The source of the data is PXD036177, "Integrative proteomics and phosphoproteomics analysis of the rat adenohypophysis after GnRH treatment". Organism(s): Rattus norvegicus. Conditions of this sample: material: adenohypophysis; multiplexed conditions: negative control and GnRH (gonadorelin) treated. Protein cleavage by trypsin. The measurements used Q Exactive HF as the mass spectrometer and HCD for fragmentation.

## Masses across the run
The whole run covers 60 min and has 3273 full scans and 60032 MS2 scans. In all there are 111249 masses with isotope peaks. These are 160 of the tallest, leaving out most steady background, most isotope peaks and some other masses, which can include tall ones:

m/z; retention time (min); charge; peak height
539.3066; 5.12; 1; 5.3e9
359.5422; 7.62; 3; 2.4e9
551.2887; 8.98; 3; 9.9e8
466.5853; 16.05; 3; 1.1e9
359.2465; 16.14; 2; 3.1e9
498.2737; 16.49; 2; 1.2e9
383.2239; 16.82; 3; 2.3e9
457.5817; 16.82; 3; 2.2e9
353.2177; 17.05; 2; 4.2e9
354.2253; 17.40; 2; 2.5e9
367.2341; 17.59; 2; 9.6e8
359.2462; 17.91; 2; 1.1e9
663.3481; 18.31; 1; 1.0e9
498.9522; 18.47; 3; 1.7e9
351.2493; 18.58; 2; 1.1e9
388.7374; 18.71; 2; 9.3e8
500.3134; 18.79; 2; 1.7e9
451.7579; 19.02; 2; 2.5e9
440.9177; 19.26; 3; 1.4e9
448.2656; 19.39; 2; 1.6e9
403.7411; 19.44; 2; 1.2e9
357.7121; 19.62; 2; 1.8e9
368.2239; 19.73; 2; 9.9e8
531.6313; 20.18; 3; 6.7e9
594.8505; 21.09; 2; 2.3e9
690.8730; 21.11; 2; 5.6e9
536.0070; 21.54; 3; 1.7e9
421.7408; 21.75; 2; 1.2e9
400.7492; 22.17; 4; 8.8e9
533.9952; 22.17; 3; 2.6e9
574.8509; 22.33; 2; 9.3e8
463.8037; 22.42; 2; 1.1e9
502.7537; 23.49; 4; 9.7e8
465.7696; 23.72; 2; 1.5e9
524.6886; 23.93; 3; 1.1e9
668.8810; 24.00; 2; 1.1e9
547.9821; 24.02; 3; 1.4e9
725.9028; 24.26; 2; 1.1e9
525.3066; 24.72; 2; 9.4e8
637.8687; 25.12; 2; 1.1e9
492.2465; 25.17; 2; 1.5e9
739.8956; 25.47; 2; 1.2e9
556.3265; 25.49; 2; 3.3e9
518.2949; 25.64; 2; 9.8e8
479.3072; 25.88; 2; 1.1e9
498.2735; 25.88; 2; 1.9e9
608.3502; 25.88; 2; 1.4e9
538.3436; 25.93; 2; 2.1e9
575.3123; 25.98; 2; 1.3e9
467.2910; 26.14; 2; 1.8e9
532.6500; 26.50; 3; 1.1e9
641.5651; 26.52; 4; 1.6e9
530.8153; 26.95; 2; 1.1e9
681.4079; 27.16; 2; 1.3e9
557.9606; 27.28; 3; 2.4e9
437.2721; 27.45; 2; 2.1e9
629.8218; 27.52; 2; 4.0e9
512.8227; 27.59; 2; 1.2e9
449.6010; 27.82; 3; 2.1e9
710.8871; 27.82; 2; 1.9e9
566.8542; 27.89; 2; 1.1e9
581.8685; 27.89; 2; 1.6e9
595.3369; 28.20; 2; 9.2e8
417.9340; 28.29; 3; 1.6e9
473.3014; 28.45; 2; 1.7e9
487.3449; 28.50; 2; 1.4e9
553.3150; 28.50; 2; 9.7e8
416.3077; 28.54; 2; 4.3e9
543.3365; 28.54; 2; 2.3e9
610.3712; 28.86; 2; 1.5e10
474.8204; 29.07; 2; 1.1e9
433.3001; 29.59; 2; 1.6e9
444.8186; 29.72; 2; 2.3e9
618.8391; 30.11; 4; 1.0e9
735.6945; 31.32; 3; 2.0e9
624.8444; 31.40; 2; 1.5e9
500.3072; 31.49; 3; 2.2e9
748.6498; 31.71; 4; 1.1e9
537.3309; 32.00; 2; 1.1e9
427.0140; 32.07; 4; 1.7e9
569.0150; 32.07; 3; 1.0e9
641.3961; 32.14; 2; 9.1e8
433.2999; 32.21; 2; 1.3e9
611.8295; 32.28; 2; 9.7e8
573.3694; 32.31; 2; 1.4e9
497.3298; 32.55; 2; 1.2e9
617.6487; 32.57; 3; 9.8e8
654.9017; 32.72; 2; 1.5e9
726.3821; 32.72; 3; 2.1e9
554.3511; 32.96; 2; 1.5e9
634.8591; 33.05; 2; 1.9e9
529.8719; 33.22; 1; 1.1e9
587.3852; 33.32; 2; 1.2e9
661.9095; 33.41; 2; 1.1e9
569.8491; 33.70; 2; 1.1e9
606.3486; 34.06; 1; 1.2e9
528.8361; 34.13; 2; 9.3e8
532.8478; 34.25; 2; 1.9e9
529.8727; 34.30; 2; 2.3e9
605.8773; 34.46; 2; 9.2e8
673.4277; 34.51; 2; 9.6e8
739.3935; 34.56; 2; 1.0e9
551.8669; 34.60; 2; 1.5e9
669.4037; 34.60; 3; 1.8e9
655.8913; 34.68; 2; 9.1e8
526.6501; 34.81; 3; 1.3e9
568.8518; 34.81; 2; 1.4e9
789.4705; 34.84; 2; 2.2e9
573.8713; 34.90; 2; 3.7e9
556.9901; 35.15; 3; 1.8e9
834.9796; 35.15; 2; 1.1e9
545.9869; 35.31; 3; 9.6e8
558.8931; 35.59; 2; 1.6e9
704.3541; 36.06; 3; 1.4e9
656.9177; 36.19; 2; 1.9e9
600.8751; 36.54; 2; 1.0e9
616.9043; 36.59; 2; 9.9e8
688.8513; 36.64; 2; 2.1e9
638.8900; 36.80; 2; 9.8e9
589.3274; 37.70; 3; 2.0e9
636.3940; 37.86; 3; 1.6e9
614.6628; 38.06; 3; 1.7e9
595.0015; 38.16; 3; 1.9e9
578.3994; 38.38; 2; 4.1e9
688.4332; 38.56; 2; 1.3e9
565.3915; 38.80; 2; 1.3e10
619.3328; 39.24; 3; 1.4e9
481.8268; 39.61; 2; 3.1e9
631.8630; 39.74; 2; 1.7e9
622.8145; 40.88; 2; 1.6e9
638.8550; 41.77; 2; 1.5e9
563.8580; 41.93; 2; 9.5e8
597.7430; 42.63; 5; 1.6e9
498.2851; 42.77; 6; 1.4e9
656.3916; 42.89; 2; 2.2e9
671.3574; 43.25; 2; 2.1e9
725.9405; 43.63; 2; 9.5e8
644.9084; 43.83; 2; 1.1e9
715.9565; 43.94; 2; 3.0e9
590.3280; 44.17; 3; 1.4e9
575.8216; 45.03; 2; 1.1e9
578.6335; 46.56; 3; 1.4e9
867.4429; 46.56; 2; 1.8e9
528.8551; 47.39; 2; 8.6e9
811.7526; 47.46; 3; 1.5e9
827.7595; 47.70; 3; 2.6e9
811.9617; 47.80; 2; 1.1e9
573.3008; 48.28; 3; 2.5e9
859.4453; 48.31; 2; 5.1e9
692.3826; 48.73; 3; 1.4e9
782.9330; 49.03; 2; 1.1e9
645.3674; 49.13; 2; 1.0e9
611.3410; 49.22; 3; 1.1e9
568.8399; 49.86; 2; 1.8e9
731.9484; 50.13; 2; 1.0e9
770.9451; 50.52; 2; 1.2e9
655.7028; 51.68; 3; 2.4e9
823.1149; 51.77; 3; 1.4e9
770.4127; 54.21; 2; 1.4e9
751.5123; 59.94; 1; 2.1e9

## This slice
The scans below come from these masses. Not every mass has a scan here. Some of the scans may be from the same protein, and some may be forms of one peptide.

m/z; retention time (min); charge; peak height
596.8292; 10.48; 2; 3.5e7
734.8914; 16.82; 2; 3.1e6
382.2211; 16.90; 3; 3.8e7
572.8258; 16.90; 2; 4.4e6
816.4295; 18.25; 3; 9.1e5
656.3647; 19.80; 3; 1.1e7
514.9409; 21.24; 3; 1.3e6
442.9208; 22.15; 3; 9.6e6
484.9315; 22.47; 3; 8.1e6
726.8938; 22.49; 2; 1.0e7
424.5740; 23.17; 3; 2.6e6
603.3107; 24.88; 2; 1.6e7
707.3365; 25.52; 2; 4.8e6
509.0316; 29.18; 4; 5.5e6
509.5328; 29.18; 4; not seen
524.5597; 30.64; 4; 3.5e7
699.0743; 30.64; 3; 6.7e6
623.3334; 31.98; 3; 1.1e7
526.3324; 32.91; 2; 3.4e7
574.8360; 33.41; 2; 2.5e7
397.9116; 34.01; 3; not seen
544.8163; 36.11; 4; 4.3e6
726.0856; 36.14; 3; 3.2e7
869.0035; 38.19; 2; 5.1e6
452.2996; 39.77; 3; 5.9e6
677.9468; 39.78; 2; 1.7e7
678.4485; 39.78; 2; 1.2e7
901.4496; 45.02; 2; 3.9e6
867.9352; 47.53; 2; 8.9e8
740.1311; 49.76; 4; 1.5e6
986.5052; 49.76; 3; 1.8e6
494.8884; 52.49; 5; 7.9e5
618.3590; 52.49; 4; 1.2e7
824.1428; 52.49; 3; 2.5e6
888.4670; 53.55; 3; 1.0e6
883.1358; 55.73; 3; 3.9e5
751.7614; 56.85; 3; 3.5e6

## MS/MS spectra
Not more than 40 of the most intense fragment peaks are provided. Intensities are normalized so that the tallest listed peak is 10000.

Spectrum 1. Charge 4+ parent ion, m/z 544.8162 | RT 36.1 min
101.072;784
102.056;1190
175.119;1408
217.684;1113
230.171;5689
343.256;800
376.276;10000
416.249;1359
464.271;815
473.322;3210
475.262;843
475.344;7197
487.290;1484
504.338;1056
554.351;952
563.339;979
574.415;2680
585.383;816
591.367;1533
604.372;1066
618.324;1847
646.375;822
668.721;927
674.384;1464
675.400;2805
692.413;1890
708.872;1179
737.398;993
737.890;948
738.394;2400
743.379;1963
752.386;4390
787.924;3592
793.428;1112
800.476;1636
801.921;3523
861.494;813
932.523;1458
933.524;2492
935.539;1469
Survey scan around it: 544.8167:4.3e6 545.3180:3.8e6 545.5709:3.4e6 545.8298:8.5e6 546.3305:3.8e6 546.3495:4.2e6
Putative IDs:
- [TMT6plex]-FSVTEPSRPGESVVVK[TMT6plex] | confident, 99%
Peak labels:
376.28	y1
475.34	y2
574.42	y3
692.41	y11²⁺
464.27	b2
563.34	b3
793.43	b5
708.87	b11²⁺
752.39	b12²⁺
801.92	b13²⁺
591.37	y9-H2O²⁺
646.38	b4-H2O
743.38	b12-H2O²⁺
102.06	imm(E)
230.17	intact tag

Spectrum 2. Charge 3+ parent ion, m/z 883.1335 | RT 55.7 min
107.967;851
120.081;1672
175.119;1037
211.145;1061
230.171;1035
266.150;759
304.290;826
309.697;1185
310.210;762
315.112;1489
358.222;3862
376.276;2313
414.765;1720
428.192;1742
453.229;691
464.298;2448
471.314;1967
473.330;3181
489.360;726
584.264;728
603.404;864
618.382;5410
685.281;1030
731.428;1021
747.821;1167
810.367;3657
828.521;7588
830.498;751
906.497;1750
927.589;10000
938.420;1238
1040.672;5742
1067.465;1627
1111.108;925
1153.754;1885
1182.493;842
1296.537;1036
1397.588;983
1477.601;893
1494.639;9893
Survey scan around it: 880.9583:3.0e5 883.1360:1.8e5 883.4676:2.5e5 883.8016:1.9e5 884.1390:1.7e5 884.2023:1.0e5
Putative IDs:
- [TMT6plex]-QIFPIVIIPTNDEQPEMFMR | confident, 99%
Peak labels:
175.12	y1
453.23	y3
584.26	y4
810.37	y6
938.42	y7
1067.47	y8
1182.49	y9
1296.54	y10
1397.59	y11
1494.64	y12
747.82	y12²⁺
471.31	b2
618.38	b3
828.52	b5
927.59	b6
1040.67	b7
1153.75	b8
1477.60	y12-NH3
211.15	int PI
685.28	int PTNDEQ
120.08	imm(F)
230.17	intact tag

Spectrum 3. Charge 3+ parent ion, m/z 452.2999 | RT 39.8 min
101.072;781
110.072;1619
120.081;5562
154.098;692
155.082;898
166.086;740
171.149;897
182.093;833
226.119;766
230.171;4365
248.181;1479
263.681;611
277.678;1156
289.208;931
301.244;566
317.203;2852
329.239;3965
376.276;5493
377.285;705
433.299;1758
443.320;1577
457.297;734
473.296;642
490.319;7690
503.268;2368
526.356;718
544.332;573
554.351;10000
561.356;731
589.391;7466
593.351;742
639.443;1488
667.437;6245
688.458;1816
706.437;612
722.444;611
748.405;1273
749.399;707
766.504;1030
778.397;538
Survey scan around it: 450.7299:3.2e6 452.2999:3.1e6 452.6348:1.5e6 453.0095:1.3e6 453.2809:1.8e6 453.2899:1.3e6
Putative IDs:
- [TMT6plex]-VPQIVVNK[TMT6plex] | confident, 99%
Peak labels:
376.28	y1
490.32	y2
589.39	y3
688.46	y4
329.24	b1
554.35	b3
667.44	b4
766.50	b5
473.30	y2-NH3
301.24	a1
526.36	a3
639.44	a4
226.12	int PQ
101.07	imm(Q)
230.17	intact tag

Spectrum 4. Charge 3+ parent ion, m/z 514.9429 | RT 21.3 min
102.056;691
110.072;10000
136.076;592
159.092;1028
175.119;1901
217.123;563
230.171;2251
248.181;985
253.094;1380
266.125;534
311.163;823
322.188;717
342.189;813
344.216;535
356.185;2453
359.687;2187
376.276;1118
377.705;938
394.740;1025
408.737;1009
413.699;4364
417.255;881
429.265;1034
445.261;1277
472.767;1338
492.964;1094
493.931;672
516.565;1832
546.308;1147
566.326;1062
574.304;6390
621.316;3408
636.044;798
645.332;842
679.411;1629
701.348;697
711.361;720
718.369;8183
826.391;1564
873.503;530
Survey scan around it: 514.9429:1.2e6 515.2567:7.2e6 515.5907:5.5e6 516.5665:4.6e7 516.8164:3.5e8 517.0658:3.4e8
Putative IDs: not identified

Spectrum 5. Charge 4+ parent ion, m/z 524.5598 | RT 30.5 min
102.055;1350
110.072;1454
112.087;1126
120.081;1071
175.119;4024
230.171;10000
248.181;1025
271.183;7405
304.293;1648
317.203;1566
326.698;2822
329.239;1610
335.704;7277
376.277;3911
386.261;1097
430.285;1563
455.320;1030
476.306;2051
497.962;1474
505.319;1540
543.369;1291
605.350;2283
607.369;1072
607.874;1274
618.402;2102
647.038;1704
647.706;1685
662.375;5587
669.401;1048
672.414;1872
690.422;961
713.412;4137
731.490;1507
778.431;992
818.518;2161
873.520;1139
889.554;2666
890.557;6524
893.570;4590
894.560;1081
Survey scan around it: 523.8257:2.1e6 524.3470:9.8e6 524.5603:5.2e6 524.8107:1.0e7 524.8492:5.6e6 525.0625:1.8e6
Putative IDs:
- [TMT6plex]-VFEGPPK[TMT6plex]PDEPLRR | confident, 99%
Peak labels:
175.12	y1
271.18	y4²⁺
335.70	y5²⁺
329.24	b1
476.31	b2
605.35	b3
662.38	b4
607.37	b7²⁺
713.41	b9²⁺
326.70	y5-H2O²⁺
102.06	imm(E)
112.09	imm(R-NH3)
120.08	imm(F)
230.17	intact tag
607.87	b7²⁺ isotope

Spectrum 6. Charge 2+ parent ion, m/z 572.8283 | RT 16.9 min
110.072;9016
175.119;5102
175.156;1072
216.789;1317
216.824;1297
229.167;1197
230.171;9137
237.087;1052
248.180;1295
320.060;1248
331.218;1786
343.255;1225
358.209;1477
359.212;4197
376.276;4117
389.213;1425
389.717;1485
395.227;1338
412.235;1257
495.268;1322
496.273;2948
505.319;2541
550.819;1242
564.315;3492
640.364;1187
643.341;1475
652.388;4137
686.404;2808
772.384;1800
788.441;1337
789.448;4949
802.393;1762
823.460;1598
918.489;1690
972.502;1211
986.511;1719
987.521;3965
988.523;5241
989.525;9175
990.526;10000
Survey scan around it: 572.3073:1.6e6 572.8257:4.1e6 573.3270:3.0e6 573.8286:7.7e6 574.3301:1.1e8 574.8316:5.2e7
Putative IDs:
- [TMT6plex]-LTNQHFR | confident, 98%
Peak labels:
175.12	y1
802.39	y6
343.26	b1
686.40	b4
823.46	b5
412.24	b5²⁺
564.32	precursor-NH3²⁺
110.07	imm(H)
230.17	intact tag

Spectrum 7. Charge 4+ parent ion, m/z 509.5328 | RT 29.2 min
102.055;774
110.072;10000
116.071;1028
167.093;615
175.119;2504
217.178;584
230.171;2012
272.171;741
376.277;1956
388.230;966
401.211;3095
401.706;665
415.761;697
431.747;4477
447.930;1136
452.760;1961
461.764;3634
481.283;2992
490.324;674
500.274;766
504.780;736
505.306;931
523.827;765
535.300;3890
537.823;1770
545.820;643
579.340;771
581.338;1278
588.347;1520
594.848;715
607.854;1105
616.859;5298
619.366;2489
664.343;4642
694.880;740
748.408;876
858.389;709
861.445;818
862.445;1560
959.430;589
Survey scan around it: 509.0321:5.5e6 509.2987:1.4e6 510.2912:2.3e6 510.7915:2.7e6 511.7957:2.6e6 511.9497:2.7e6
Putative IDs:
- [TMT6plex]-C[Carbamidomethyl]K[TMT6plex]DVLTGHEFNVR via the M+2 peak | confident, 99%
Peak labels:
175.12	y1
388.23	y3
535.30	y4
664.34	y5
431.75	b3²⁺
481.28	b4²⁺
537.82	b5²⁺
588.35	b6²⁺
616.86	b7²⁺
500.27	b9³⁺
579.34	b6-H2O²⁺
607.85	b7-H2O²⁺
504.78	precursor-NH3⁴⁺
102.06	imm(E)
110.07	imm(H)
230.17	intact tag

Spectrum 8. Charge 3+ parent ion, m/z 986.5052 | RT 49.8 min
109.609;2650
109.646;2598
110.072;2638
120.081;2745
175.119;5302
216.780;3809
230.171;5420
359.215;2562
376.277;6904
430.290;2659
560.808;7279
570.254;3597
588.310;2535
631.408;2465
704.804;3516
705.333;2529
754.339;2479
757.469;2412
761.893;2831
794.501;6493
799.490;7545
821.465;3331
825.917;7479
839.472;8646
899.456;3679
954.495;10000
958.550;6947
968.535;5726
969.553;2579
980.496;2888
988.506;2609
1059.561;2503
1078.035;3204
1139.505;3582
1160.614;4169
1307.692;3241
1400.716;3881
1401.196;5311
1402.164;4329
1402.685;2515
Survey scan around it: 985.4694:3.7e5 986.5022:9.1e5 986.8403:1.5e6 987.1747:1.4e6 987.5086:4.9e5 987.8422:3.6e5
Putative IDs:
- [TMT6plex]-EGMTK[TMT6plex]DEC[Carbamidomethyl]LQFTANALALAMER | probable, 90%
Peak labels:
175.12	y1
1059.56	y10
1160.61	y11
1307.69	y12
359.22	b1
560.81	b6²⁺
705.33	b8²⁺
761.89	b9²⁺
825.92	b10²⁺
899.46	b11²⁺
1078.04	b15²⁺
980.50	precursor-H2O³⁺
120.08	imm(F)
230.17	intact tag

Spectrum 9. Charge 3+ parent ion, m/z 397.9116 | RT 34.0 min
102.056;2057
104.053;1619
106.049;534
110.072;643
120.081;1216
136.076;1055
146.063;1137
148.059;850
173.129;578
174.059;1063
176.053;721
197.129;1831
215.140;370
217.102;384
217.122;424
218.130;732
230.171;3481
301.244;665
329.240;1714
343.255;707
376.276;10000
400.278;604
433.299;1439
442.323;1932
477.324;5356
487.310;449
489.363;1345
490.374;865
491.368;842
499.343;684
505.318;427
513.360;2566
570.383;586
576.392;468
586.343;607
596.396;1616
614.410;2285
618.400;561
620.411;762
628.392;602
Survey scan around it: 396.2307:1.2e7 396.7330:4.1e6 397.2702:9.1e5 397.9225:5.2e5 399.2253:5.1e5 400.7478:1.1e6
Putative IDs:
- [TMT6plex]-LGVEMGK[TMT6plex] | confident, 98%
Peak labels:
376.28	y1
433.30	y2
343.26	b1
400.28	b2
499.34	b3
628.39	b4
102.06	imm(E)
104.05	imm(M)
230.17	intact tag

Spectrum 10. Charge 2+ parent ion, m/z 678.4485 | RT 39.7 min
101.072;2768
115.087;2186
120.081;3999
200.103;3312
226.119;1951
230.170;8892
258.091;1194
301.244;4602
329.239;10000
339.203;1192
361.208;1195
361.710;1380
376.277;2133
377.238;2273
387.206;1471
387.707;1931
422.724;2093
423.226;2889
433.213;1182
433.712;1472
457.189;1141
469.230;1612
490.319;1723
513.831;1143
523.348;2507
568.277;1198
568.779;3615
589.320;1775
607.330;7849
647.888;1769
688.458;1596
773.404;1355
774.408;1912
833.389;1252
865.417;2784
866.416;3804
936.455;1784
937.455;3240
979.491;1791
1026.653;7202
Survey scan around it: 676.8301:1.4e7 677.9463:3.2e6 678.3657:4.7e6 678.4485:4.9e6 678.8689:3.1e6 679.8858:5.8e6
Putative IDs:
- [TMT6plex]-VPQIVVNK[TMT6plex] via the M+1 peak | probable, 95%
Peak labels:
376.28	y1
490.32	y2
688.46	y4
1026.65	y7
513.83	y7²⁺
329.24	b1
301.24	a1
339.20	int PQI
101.07	imm(Q)
230.17	intact tag

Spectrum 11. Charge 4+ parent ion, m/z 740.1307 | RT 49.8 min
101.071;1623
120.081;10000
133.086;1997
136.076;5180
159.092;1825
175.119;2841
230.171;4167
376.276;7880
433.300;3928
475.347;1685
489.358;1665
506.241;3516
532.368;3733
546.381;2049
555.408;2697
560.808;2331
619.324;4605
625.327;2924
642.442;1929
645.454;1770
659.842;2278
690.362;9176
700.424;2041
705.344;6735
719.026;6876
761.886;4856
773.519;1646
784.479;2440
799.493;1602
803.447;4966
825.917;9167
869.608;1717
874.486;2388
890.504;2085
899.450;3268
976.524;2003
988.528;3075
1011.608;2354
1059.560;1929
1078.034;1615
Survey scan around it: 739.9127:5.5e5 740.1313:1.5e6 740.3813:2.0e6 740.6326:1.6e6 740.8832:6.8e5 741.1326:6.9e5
The same neutral mass as scan 8, at another charge and at about the same time. Shared peaks include that scan's b6²⁺, b8²⁺, b9²⁺, b10²⁺, b11²⁺, b15²⁺, y1 and y10.
Putative IDs:
- [TMT6plex]-EGMTK[TMT6plex]DEC[Carbamidomethyl]LQFTANALALAMER | confident, 99%
Peak labels:
175.12	y1
506.24	y4
619.32	y5
690.36	y6
803.45	y7
874.49	y8
988.53	y9
1059.56	y10
560.81	b6²⁺
625.33	b7²⁺
705.34	b8²⁺
761.89	b9²⁺
825.92	b10²⁺
899.45	b11²⁺
1078.03	b15²⁺
101.07	imm(Q)
120.08	imm(F)
230.17	intact tag

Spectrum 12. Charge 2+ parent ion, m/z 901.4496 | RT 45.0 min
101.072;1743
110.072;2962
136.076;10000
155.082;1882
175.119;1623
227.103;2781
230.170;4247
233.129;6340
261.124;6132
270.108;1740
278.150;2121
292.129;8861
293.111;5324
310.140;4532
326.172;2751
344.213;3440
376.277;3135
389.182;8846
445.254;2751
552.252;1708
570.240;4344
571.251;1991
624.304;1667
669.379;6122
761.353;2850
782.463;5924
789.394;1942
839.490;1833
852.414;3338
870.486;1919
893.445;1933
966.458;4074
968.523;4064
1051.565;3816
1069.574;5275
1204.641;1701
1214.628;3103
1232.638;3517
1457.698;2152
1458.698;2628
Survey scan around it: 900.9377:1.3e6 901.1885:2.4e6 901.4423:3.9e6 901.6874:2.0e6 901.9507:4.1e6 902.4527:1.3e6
Putative IDs:
- [TMT6plex]-NPEVIGETYPYQY | confident, 99%
Peak labels:
310.14	y2
344.21	b1
669.38	b4
782.46	b5
839.49	b6
968.52	b7
1069.57	b8
1232.64	b9
292.13	y2-H2O
293.11	y2-NH3
1051.57	b8-H2O
1214.63	b9-H2O
1204.64	a9
227.10	int PE
233.13	int YP-CO
261.12	int YP
326.17	int PEV
389.18	int PYQ
101.07	imm(Q)
136.08	imm(Y)
230.17	intact tag

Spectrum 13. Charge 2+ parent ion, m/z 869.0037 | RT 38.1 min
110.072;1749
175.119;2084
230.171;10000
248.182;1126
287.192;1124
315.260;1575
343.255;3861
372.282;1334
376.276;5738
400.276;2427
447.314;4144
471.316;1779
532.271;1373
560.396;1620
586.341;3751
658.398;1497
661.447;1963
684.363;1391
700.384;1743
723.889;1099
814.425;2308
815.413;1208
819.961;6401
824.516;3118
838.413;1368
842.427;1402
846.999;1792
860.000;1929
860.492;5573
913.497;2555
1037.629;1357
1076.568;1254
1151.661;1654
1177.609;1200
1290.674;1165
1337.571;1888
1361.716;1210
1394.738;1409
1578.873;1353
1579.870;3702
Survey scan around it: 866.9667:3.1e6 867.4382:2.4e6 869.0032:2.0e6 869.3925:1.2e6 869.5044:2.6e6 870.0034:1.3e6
Putative IDs:
- [TMT6plex]-LQN[Deamidated]NNVYTIAK[TMT6plex] | confident, 99%
Peak labels:
376.28	y1
447.31	y2
560.40	y3
661.45	y4
824.52	y5
1037.63	y7
1151.66	y8
1394.74	y10
343.26	b1
471.32	b2
586.34	b3
700.38	b4
814.43	b5
913.50	b6
1076.57	b7
1177.61	b8
1290.67	b9
1361.72	b10
315.26	a1
860.00	precursor-H2O²⁺
860.49	precursor-NH3²⁺
230.17	intact tag

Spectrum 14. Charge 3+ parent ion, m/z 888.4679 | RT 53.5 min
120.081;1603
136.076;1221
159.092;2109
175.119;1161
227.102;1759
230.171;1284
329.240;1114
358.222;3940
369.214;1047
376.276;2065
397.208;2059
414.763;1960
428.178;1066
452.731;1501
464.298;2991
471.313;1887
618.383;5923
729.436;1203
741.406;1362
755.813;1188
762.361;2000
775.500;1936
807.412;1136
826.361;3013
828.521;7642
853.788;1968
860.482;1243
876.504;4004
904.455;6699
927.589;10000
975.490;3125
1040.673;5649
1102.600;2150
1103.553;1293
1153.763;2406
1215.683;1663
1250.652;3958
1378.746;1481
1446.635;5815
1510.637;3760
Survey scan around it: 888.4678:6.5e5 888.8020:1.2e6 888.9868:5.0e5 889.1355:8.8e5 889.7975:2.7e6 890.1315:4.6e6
Compared with scan 2, this peptide measures about 16.00 Da heavier. The peaks in common include scan 2's b2, b3, b5, b6, b7, b8 and y1. Moved by the same mass, divided by the ion's charge: scan 2's y6 to 826.36, y12 to 1510.64, y12²⁺ to 755.81.
Putative IDs:
- [TMT6plex]-QIFPIVIIPTNDEQPEM[Oxidation]FMR | possible, 50%
- [TMT6plex]-QIFPIVIIPTNDEQPEMFM[Oxidation]R | possible, 40%
Same sequence; the site is what is uncertain.
Peak labels (top candidate):
175.12	y1
826.36	y6
1510.64	y12
755.81	y12²⁺
471.31	b2
618.38	b3
828.52	b5
927.59	b6
1040.67	b7
1153.76	b8
762.36	y6-CH4SO
1446.64	y12-CH4SO
227.10	int PE
428.18	int PTND
120.08	imm(F)
230.17	intact tag

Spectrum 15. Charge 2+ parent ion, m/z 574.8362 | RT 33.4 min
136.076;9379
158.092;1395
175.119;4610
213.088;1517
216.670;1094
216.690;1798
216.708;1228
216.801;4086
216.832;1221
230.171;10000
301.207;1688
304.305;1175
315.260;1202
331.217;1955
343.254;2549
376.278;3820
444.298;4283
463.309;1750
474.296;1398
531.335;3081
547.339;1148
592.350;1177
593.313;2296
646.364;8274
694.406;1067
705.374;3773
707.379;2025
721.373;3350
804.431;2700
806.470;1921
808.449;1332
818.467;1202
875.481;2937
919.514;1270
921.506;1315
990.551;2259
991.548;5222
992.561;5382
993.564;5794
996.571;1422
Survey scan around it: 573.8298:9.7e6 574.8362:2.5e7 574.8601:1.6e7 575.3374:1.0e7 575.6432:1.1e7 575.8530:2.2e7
Putative IDs:
- [TMT6plex]-AFQELGVR | probable, 95%
Peak labels:
175.12	y1
444.30	y4
301.21	b1
705.37	b4
818.47	b5
875.48	b6
158.09	y1-NH3
230.17	intact tag
Probably mixed in: [TMT6plex]-TFDQLSPDESK[TMT6plex] [z=3] - y1 376.28, y2 463.31, y3 592.35, b3 593.31, y4 707.38, b4 721.37, y5 804.43

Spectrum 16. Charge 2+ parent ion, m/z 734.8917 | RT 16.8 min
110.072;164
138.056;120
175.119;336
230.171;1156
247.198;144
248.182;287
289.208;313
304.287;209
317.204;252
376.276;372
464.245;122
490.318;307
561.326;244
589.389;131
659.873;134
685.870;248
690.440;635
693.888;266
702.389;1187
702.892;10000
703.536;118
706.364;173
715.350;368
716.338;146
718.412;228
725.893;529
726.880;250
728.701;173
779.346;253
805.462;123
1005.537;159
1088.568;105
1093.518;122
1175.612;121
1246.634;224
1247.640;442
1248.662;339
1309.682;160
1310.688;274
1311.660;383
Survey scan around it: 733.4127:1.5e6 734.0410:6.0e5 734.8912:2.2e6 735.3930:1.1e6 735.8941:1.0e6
Putative IDs:
- [TMT6plex]-SM[Oxidation]AEDTVNK[TMT6plex] | confident, 99%
Peak labels:
376.28	y1
490.32	y2
589.39	y3
690.44	y4
805.46	y5
1005.54	y7
317.20	b1
464.25	b2
779.35	b5
1093.52	b8
715.35	b5-CH4SO
289.21	a1
702.89	precursor-CH4SO²⁺
725.89	precursor-H2O²⁺
230.17	intact tag

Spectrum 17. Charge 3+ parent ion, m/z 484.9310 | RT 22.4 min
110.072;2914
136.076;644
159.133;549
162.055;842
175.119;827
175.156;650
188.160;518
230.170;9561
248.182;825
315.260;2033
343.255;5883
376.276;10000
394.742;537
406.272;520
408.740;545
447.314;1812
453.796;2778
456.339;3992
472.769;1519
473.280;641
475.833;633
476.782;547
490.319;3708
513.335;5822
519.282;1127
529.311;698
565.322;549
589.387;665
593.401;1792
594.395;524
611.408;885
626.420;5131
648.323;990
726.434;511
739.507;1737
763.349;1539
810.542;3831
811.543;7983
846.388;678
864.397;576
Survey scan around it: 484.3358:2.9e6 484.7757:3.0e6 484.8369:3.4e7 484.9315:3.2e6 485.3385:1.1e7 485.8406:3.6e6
Relative to scan 16, this peptide measures about 16.00 Da lighter. The peaks in common include that scan's y1, y2 and y3. Shifted by that mass: that scan's b5 to 763.35.
Putative IDs:
- [TMT6plex]-SMAEDTVNK[TMT6plex] | confident, 99%
Peak labels:
376.28	y1
490.32	y2
589.39	y3
519.28	b3
648.32	b4
763.35	b5
864.40	b6
846.39	b6-H2O
230.17	intact tag

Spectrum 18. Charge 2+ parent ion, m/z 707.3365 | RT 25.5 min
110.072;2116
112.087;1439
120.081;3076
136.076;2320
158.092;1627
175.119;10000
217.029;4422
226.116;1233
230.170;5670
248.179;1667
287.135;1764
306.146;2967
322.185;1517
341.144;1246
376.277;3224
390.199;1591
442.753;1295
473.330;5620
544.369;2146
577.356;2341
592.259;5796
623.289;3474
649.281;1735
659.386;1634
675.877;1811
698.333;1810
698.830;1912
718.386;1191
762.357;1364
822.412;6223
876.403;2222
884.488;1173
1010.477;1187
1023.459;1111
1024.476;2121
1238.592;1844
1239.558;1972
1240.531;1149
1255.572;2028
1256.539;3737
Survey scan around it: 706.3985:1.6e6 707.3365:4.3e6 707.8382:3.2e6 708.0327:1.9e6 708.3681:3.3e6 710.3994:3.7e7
Putative IDs:
- [TMT6plex]-C[Carbamidomethyl]SDGINFSER | confident, 99%
Peak labels:
175.12	y1
822.41	y7
1024.48	y9
390.20	b1
592.26	b3
649.28	b4
762.36	b5
876.40	b6
1023.46	b7
1239.56	b9
158.09	y1-NH3
287.14	y2-NH3
698.33	precursor-H2O²⁺
698.83	precursor-NH3²⁺
112.09	imm(R-NH3)
120.08	imm(F)
230.17	intact tag

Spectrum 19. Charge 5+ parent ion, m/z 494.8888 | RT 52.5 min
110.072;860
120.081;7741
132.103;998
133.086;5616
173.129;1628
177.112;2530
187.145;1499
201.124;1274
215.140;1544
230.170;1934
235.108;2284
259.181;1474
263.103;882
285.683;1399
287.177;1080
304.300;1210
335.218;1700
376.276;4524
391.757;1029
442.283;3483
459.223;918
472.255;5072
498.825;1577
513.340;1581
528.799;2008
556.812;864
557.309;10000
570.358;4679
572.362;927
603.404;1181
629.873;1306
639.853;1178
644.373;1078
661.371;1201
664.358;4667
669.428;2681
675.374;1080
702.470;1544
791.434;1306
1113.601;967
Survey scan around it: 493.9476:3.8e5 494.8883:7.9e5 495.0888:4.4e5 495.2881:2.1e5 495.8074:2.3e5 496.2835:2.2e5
Putative IDs:
- [TMT6plex]-RVDVEDLGVDFLTIVGHK[TMT6plex] | confident, 99%
Peak labels:
376.28	y1
513.34	y2
570.36	y3
285.68	y3²⁺
669.43	y4
335.22	y4²⁺
391.76	y5²⁺
442.28	y6²⁺
498.83	y7²⁺
572.36	y8²⁺
629.87	y9²⁺
472.26	b6²⁺
528.80	b7²⁺
557.31	b8²⁺
664.36	b10²⁺
187.15	int LT-CO
215.14	int LT
235.11	int DF-CO
263.10	int DF
110.07	imm(H)
120.08	imm(F)
230.17	intact tag

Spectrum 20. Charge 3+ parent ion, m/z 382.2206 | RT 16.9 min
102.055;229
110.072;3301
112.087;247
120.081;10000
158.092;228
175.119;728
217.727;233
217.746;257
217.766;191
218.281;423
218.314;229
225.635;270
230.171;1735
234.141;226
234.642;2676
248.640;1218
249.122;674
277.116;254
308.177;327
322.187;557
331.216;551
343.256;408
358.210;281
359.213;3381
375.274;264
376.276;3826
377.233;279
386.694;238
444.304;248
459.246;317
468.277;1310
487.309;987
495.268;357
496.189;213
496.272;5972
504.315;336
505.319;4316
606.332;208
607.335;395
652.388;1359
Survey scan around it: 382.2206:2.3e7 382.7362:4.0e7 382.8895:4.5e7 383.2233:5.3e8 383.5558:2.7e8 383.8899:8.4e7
Putative IDs:
- [TMT6plex]-LTNQHFR | probable, 95%
Peak labels:
175.12	y1
322.19	y2
459.25	y3
343.26	b1
444.30	b2
158.09	y1-NH3
110.07	imm(H)
112.09	imm(R-NH3)
120.08	imm(F)
230.17	intact tag

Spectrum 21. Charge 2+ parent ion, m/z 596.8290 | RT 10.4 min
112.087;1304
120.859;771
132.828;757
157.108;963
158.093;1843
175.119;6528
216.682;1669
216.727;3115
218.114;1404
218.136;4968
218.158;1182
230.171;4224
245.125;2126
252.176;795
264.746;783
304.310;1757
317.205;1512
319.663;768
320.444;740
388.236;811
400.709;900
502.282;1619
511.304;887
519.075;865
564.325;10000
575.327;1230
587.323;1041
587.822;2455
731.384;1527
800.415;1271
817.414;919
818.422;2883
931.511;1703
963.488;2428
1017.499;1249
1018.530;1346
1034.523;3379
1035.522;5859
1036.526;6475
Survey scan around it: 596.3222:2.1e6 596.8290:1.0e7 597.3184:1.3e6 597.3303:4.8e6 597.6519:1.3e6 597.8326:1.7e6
Putative IDs:
- [TMT6plex]-SANTQSISR | confident, 99%
Peak labels:
175.12	y1
317.21	b1
388.24	b2
502.28	b3
731.38	b5
818.42	b6
931.51	b7
1018.53	b8
157.11	y1-H2O
158.09	y1-NH3
245.13	y2-NH3
800.42	b6-H2O
587.82	precursor-H2O²⁺
112.09	imm(R-NH3)
230.17	intact tag

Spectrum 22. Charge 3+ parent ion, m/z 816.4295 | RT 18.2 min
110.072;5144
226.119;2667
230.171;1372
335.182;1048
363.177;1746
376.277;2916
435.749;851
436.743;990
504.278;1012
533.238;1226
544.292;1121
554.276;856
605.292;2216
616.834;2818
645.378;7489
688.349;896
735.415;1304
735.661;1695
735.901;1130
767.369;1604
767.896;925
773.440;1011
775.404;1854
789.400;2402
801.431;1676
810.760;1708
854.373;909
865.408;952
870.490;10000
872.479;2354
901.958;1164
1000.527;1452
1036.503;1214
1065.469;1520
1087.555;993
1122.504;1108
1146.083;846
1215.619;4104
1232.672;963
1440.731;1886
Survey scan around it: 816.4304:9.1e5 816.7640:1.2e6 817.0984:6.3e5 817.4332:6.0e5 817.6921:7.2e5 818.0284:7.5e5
Putative IDs:
- [TMT6plex]-GEQGSLAQSQPQHPQPGDK[TMT6plex] | confident, 99%
Peak labels:
376.28	y1
645.38	y4
773.44	y5
870.49	y6
435.75	y6²⁺
504.28	y7²⁺
1232.67	y9
616.83	y9²⁺
544.29	b3
688.35	b5
801.43	b6
1000.53	b8
1087.56	b9
1215.62	b10
1440.73	b12
789.40	b13²⁺
901.96	b15²⁺
1036.50	b18²⁺
810.76	precursor-NH3³⁺
226.12	int QP
363.18	int PQH
110.07	imm(H)
230.17	intact tag

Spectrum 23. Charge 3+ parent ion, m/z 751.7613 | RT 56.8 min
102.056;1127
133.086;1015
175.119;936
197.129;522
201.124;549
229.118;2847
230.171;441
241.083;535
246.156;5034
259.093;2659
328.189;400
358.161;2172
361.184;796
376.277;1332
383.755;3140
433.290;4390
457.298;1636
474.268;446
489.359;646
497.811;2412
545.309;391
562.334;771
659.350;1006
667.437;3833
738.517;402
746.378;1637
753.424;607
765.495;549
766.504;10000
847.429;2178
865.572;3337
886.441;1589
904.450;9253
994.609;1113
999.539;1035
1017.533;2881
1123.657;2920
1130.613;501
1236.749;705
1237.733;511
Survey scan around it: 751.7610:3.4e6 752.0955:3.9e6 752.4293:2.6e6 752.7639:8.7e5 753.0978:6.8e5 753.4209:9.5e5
Putative IDs:
- [TMT6plex]-NLPLVVEELLGTSNALDAR | confident, 99%
Peak labels:
175.12	y1
246.16	y2
361.18	y3
474.27	y4
545.31	y5
659.35	y6
746.38	y7
847.43	y8
904.45	y9
1017.53	y10
1130.61	y11
457.30	b2
667.44	b4
766.50	b5
865.57	b6
994.61	b7
1123.66	b8
1236.75	b9
886.44	y9-H2O
201.12	int VE-CO
229.12	int VE
241.08	int EE-H2O
259.09	int EE
328.19	int VVE
358.16	int VEE
102.06	imm(E)
230.17	intact tag

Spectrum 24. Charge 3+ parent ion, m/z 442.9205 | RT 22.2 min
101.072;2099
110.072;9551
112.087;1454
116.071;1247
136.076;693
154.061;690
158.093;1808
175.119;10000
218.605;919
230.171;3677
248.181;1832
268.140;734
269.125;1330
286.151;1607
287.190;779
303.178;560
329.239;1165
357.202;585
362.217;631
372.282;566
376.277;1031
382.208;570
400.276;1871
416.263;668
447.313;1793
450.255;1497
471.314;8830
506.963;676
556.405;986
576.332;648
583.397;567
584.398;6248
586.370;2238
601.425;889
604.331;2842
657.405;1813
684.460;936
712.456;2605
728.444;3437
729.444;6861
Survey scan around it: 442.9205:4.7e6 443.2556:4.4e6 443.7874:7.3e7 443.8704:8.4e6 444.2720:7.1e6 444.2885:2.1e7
Putative IDs:
- [TMT6plex]-YGPGHGLLQR | confident, 99%
Peak labels:
175.12	y1
303.18	y2
416.26	y3
586.37	y5
362.22	y6²⁺
450.26	b2
604.33	b4
158.09	y1-NH3
286.15	y2-NH3
576.33	a4
101.07	imm(Q)
110.07	imm(H)
112.09	imm(R-NH3)
136.08	imm(Y)
230.17	intact tag

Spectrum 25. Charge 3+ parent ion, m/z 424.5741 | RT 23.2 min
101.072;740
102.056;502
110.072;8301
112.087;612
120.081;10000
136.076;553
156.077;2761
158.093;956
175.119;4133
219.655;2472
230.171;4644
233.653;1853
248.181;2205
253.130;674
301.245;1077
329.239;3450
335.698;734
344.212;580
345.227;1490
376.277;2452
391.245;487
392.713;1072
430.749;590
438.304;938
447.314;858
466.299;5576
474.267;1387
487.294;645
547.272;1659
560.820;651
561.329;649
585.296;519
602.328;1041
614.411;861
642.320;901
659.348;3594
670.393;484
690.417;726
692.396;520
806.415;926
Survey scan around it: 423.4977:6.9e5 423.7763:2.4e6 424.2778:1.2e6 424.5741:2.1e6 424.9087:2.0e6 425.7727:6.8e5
Putative IDs:
- [TMT6plex]-VHFGQEGIR | confident, 99%
Peak labels:
175.12	y1
345.23	y3
474.27	y4
602.33	y5
659.35	y6
806.42	y7
329.24	b1
466.30	b2
233.65	b2²⁺
670.39	b4
335.70	b4²⁺
158.09	y1-NH3
585.30	y5-NH3
642.32	y6-NH3
301.25	a1
438.30	a2
101.07	imm(Q)
102.06	imm(E)
110.07	imm(H)
112.09	imm(R-NH3)
120.08	imm(F)
230.17	intact tag

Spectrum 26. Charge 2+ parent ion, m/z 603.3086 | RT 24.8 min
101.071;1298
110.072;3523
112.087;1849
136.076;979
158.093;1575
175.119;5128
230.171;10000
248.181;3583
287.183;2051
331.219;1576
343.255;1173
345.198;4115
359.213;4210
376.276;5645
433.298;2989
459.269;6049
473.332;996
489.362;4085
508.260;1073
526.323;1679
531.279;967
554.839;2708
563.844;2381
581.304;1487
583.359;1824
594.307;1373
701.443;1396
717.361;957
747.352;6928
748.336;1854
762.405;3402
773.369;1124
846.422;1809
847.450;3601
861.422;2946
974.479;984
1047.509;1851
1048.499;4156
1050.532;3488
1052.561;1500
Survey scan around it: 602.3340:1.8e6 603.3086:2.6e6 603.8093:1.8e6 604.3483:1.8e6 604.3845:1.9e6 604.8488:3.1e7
Putative IDs:
- [TMT6plex]-DWTDVQGR | confident, 99%
Peak labels:
175.12	y1
459.27	y4
861.42	y7
345.20	b1
531.28	b2
747.35	b4
846.42	b5
974.48	b6
158.09	y1-NH3
594.31	precursor-H2O²⁺
101.07	imm(Q)
112.09	imm(R-NH3)
230.17	intact tag

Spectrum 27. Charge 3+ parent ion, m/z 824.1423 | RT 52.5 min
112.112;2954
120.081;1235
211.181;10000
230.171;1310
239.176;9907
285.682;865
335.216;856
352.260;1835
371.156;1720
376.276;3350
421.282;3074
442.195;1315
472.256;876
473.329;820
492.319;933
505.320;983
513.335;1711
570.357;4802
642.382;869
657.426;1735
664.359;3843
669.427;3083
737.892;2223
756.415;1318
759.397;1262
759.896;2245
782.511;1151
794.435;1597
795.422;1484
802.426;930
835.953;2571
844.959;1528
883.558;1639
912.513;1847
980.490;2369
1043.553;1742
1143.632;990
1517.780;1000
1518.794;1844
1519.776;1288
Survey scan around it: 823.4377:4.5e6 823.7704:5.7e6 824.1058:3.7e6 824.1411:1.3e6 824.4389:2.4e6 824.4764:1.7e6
Same neutral mass as scan 19, at another charge and at about the same time. Recurring here: that scan's b6²⁺, b10²⁺, y1, y2, y3, y3²⁺, y4 and y4²⁺.
Putative IDs:
- [TMT6plex]-RVDVEDLGVDFLTIVGHK[TMT6plex] | confident, 99%
Peak labels:
376.28	y1
513.34	y2
570.36	y3
285.68	y3²⁺
669.43	y4
335.22	y4²⁺
782.51	y5
883.56	y6
472.26	b6²⁺
664.36	b10²⁺
737.89	b11²⁺
794.44	b12²⁺
844.96	b13²⁺
835.95	b13-H2O²⁺
120.08	imm(F)
230.17	intact tag

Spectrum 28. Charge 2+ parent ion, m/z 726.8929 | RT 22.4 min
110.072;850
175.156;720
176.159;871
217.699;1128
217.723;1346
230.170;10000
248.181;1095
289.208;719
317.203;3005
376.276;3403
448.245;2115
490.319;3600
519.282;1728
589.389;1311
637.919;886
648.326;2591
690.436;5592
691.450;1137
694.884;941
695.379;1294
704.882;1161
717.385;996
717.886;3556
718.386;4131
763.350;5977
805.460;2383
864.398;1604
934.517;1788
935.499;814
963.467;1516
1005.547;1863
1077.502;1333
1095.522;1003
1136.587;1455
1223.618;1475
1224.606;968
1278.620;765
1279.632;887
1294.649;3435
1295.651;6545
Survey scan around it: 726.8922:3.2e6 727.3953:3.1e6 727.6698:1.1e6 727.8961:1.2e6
Same neutral mass as scan 17, in a different charge state and at about the same time. The peaks in common include scan 17's b3, b4, b5, b6, y1, y2 and y3.
Putative IDs:
- [TMT6plex]-SMAEDTVNK[TMT6plex] | confident, 99%
Peak labels:
376.28	y1
490.32	y2
589.39	y3
690.44	y4
805.46	y5
934.52	y6
1005.55	y7
1136.59	y8
317.20	b1
448.25	b2
519.28	b3
648.33	b4
763.35	b5
864.40	b6
963.47	b7
1077.50	b8
289.21	a1
717.89	precursor-H2O²⁺
718.39	precursor-NH3²⁺
230.17	intact tag

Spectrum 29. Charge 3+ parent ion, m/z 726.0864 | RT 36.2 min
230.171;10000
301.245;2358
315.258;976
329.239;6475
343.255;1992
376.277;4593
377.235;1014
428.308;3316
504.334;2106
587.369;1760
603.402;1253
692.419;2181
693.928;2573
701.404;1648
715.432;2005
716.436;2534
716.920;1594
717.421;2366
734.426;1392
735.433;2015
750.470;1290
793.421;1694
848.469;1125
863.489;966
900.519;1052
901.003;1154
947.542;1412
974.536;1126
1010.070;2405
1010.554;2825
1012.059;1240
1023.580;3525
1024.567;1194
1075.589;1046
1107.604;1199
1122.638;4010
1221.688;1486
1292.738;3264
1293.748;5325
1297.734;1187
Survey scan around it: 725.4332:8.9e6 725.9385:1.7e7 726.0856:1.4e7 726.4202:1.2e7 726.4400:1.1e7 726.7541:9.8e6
Same neutral mass as scan 1, in a different charge state and at about the same time. The peaks in common include that scan's b5, y1 and y11²⁺.
Putative IDs:
- [TMT6plex]-FSVTEPSRPGESVVVK[TMT6plex] | possible, 55%
Peak labels:
376.28	y1
692.42	y11²⁺
900.52	y15²⁺
377.24	b1
793.42	b5
901.00	b15²⁺
848.47	y14-NH3²⁺
230.17	intact tag
Probably mixed in: [TMT6plex]-VVGSEFVQK[TMT6plex] [z=2] - b2 428.31, b5 701.40, b7 947.54, y7 1023.58, y8 1122.64

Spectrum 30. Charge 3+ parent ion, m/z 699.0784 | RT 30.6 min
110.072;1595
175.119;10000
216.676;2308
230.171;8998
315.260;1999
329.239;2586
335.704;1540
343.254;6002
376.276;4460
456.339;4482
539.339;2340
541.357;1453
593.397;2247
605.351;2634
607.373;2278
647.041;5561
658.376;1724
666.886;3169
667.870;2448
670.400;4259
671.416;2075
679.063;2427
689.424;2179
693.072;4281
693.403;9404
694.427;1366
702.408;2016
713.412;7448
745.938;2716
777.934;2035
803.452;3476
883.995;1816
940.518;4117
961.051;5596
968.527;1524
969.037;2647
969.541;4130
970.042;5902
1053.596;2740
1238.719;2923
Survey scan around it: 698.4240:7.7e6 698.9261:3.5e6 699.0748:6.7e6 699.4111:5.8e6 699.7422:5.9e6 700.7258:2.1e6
Same neutral mass as scan 5, at another charge and at about the same time. The peaks in common include that scan's b1, b3, b7²⁺, b9²⁺, y1 and y5²⁺.
Putative IDs:
- [TMT6plex]-VFEGPPK[TMT6plex]PDEPLRR | probable, 90%
Peak labels:
175.12	y1
541.36	y4
670.40	y5
335.70	y5²⁺
745.94	y11²⁺
884.00	y13²⁺
329.24	b1
605.35	b3
607.37	b7²⁺
713.41	b9²⁺
777.93	b10²⁺
961.05	b13²⁺
693.07	precursor-H2O³⁺
693.40	precursor-NH3³⁺
230.17	intact tag

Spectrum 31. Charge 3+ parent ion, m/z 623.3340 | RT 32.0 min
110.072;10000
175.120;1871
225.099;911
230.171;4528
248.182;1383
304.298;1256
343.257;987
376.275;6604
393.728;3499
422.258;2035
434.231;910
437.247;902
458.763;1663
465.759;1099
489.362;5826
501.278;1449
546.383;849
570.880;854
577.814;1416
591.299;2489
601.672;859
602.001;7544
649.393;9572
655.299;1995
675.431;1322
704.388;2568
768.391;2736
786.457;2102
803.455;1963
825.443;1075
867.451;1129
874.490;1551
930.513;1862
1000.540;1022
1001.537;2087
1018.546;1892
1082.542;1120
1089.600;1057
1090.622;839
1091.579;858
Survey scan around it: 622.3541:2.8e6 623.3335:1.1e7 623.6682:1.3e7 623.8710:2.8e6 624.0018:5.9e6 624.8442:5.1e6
Putative IDs:
- [TMT6plex]-M[Oxidation]YDLVAGSHC[Carbamidomethyl]LK[TMT6plex] | confident, 99%
Peak labels:
376.28	y1
489.36	y2
649.39	y3
786.46	y4
393.73	y4²⁺
437.25	y5²⁺
930.51	y6
465.76	y6²⁺
1001.54	y7
501.28	y7²⁺
655.30	b3
768.39	b4
867.45	b5
1082.54	b8
591.30	b3-CH4SO
704.39	b4-CH4SO
803.46	b5-CH4SO
874.49	b6-CH4SO
1018.55	b8-CH4SO
602.00	precursor-CH4SO³⁺
225.10	int SH
110.07	imm(H)
230.17	intact tag

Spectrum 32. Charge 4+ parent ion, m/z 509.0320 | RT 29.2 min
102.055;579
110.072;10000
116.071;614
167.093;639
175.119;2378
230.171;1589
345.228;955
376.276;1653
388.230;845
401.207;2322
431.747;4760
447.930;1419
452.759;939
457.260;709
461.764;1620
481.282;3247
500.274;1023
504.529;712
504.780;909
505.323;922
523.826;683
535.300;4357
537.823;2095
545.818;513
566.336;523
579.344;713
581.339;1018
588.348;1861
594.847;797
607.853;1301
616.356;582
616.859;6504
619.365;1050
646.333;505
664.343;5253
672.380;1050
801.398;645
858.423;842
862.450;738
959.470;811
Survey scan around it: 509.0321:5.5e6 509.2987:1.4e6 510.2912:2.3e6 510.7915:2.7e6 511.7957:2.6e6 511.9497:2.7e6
Putative IDs:
- [TMT6plex]-C[Carbamidomethyl]K[TMT6plex]DVLTGHEFNVR | confident, 99%
Peak labels:
175.12	y1
388.23	y3
535.30	y4
664.34	y5
801.40	y6
401.21	y6²⁺
858.42	y7
959.47	y8
431.75	b3²⁺
481.28	b4²⁺
537.82	b5²⁺
588.35	b6²⁺
616.86	b7²⁺
457.26	b8³⁺
500.27	b9³⁺
646.33	y5-H2O
579.34	b6-H2O²⁺
607.85	b7-H2O²⁺
504.53	precursor-H2O⁴⁺
504.78	precursor-NH3⁴⁺
102.06	imm(E)
110.07	imm(H)
230.17	intact tag

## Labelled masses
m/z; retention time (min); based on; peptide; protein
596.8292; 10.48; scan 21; [TMT6plex]-SANTQSISR; Gpd2
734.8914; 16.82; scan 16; [TMT6plex]-SM[Oxidation]AEDTVNK[TMT6plex]; Gpd2
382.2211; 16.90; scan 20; [TMT6plex]-LTNQHFR; Frem2
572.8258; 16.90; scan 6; [TMT6plex]-LTNQHFR; Frem2
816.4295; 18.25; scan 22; [TMT6plex]-GEQGSLAQSQPQHPQPGDK[TMT6plex]; Irs2
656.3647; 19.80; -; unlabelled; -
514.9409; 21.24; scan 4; unlabelled; -
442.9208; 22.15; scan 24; [TMT6plex]-YGPGHGLLQR; Frem2
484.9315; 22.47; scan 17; [TMT6plex]-SMAEDTVNK[TMT6plex]; Gpd2
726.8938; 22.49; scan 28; [TMT6plex]-SMAEDTVNK[TMT6plex]; Gpd2
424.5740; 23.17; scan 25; [TMT6plex]-VHFGQEGIR; Frem2
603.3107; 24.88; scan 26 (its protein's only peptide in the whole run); [TMT6plex]-DWTDVQGR; Xrcc4 (rests on one peptide)
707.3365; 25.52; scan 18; [TMT6plex]-C[Carbamidomethyl]SDGINFSER; Frem2
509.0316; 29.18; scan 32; [TMT6plex]-C[Carbamidomethyl]K[TMT6plex]DVLTGHEFNVR; Gpd2
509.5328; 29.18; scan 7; [TMT6plex]-C[Carbamidomethyl]K[TMT6plex]DVLTGHEFNVR via the M+2 peak; Gpd2
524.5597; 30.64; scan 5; [TMT6plex]-VFEGPPK[TMT6plex]PDEPLRR; Nceh1
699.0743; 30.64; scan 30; [TMT6plex]-VFEGPPK[TMT6plex]PDEPLRR; Nceh1
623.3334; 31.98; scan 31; [TMT6plex]-M[Oxidation]YDLVAGSHC[Carbamidomethyl]LK[TMT6plex]; Gpd2
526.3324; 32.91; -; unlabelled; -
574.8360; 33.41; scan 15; [TMT6plex]-AFQELGVR; Frem2
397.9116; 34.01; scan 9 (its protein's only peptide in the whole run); [TMT6plex]-LGVEMGK[TMT6plex]; Prpsap2 (rests on one peptide)
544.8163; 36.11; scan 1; [TMT6plex]-FSVTEPSRPGESVVVK[TMT6plex]; Frem2
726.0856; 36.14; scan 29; [TMT6plex]-FSVTEPSRPGESVVVK[TMT6plex] (uncertain); Frem2, if the peptide is right
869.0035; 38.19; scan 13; [TMT6plex]-LQN[Deamidated]NNVYTIAK[TMT6plex]; Ap2b1
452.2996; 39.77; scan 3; [TMT6plex]-VPQIVVNK[TMT6plex]; Frem2
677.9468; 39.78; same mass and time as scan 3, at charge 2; [TMT6plex]-VPQIVVNK[TMT6plex]; Frem2
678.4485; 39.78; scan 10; [TMT6plex]-VPQIVVNK[TMT6plex] via the M+1 peak; Frem2
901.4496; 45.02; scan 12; [TMT6plex]-NPEVIGETYPYQY; Frem2
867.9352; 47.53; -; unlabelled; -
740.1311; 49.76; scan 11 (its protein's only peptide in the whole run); [TMT6plex]-EGMTK[TMT6plex]DEC[Carbamidomethyl]LQFTANALALAMER; Psmb6 (rests on one peptide)
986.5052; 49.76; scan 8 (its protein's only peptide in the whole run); [TMT6plex]-EGMTK[TMT6plex]DEC[Carbamidomethyl]LQFTANALALAMER; Psmb6 (rests on one peptide)
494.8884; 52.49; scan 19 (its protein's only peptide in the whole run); [TMT6plex]-RVDVEDLGVDFLTIVGHK[TMT6plex]; Scly (rests on one peptide)
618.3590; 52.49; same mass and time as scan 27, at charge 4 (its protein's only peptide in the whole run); [TMT6plex]-RVDVEDLGVDFLTIVGHK[TMT6plex]; Scly (rests on one peptide)
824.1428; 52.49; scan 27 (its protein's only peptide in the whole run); [TMT6plex]-RVDVEDLGVDFLTIVGHK[TMT6plex]; Scly (rests on one peptide)
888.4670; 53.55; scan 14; [TMT6plex]-QIFPIVIIPTNDEQPEM[Oxidation]FMR (site uncertain); Frem2
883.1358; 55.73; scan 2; [TMT6plex]-QIFPIVIIPTNDEQPEMFMR; Frem2
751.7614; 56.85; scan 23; [TMT6plex]-NLPLVVEELLGTSNALDAR; Frem2

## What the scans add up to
- Scans 1, 2, 3, 6, 10, 12, 14, 15, 18, 20, 23, 24 and 25: 10 peptides of FRAS1 related extracellular matrix 2 (Frem2, D3ZG74). These scans cover residues 242-260, 315-322, 1220-1249, 1398-1407, 1436-1444, 1708-1715, 1812-1818, 2311-2326 and 2655-2667 of its 3224 residues. Scan 29 may belong here too.
- Scans 7, 16, 17, 21, 28, 31 and 32: 4 peptides of Glycerol-3-phosphate dehydrogenase, mitochondrial (Gpd2, P35571). These scans cover residues 179-190, 270-282, 410-418 and 442-450 of its 727 residues.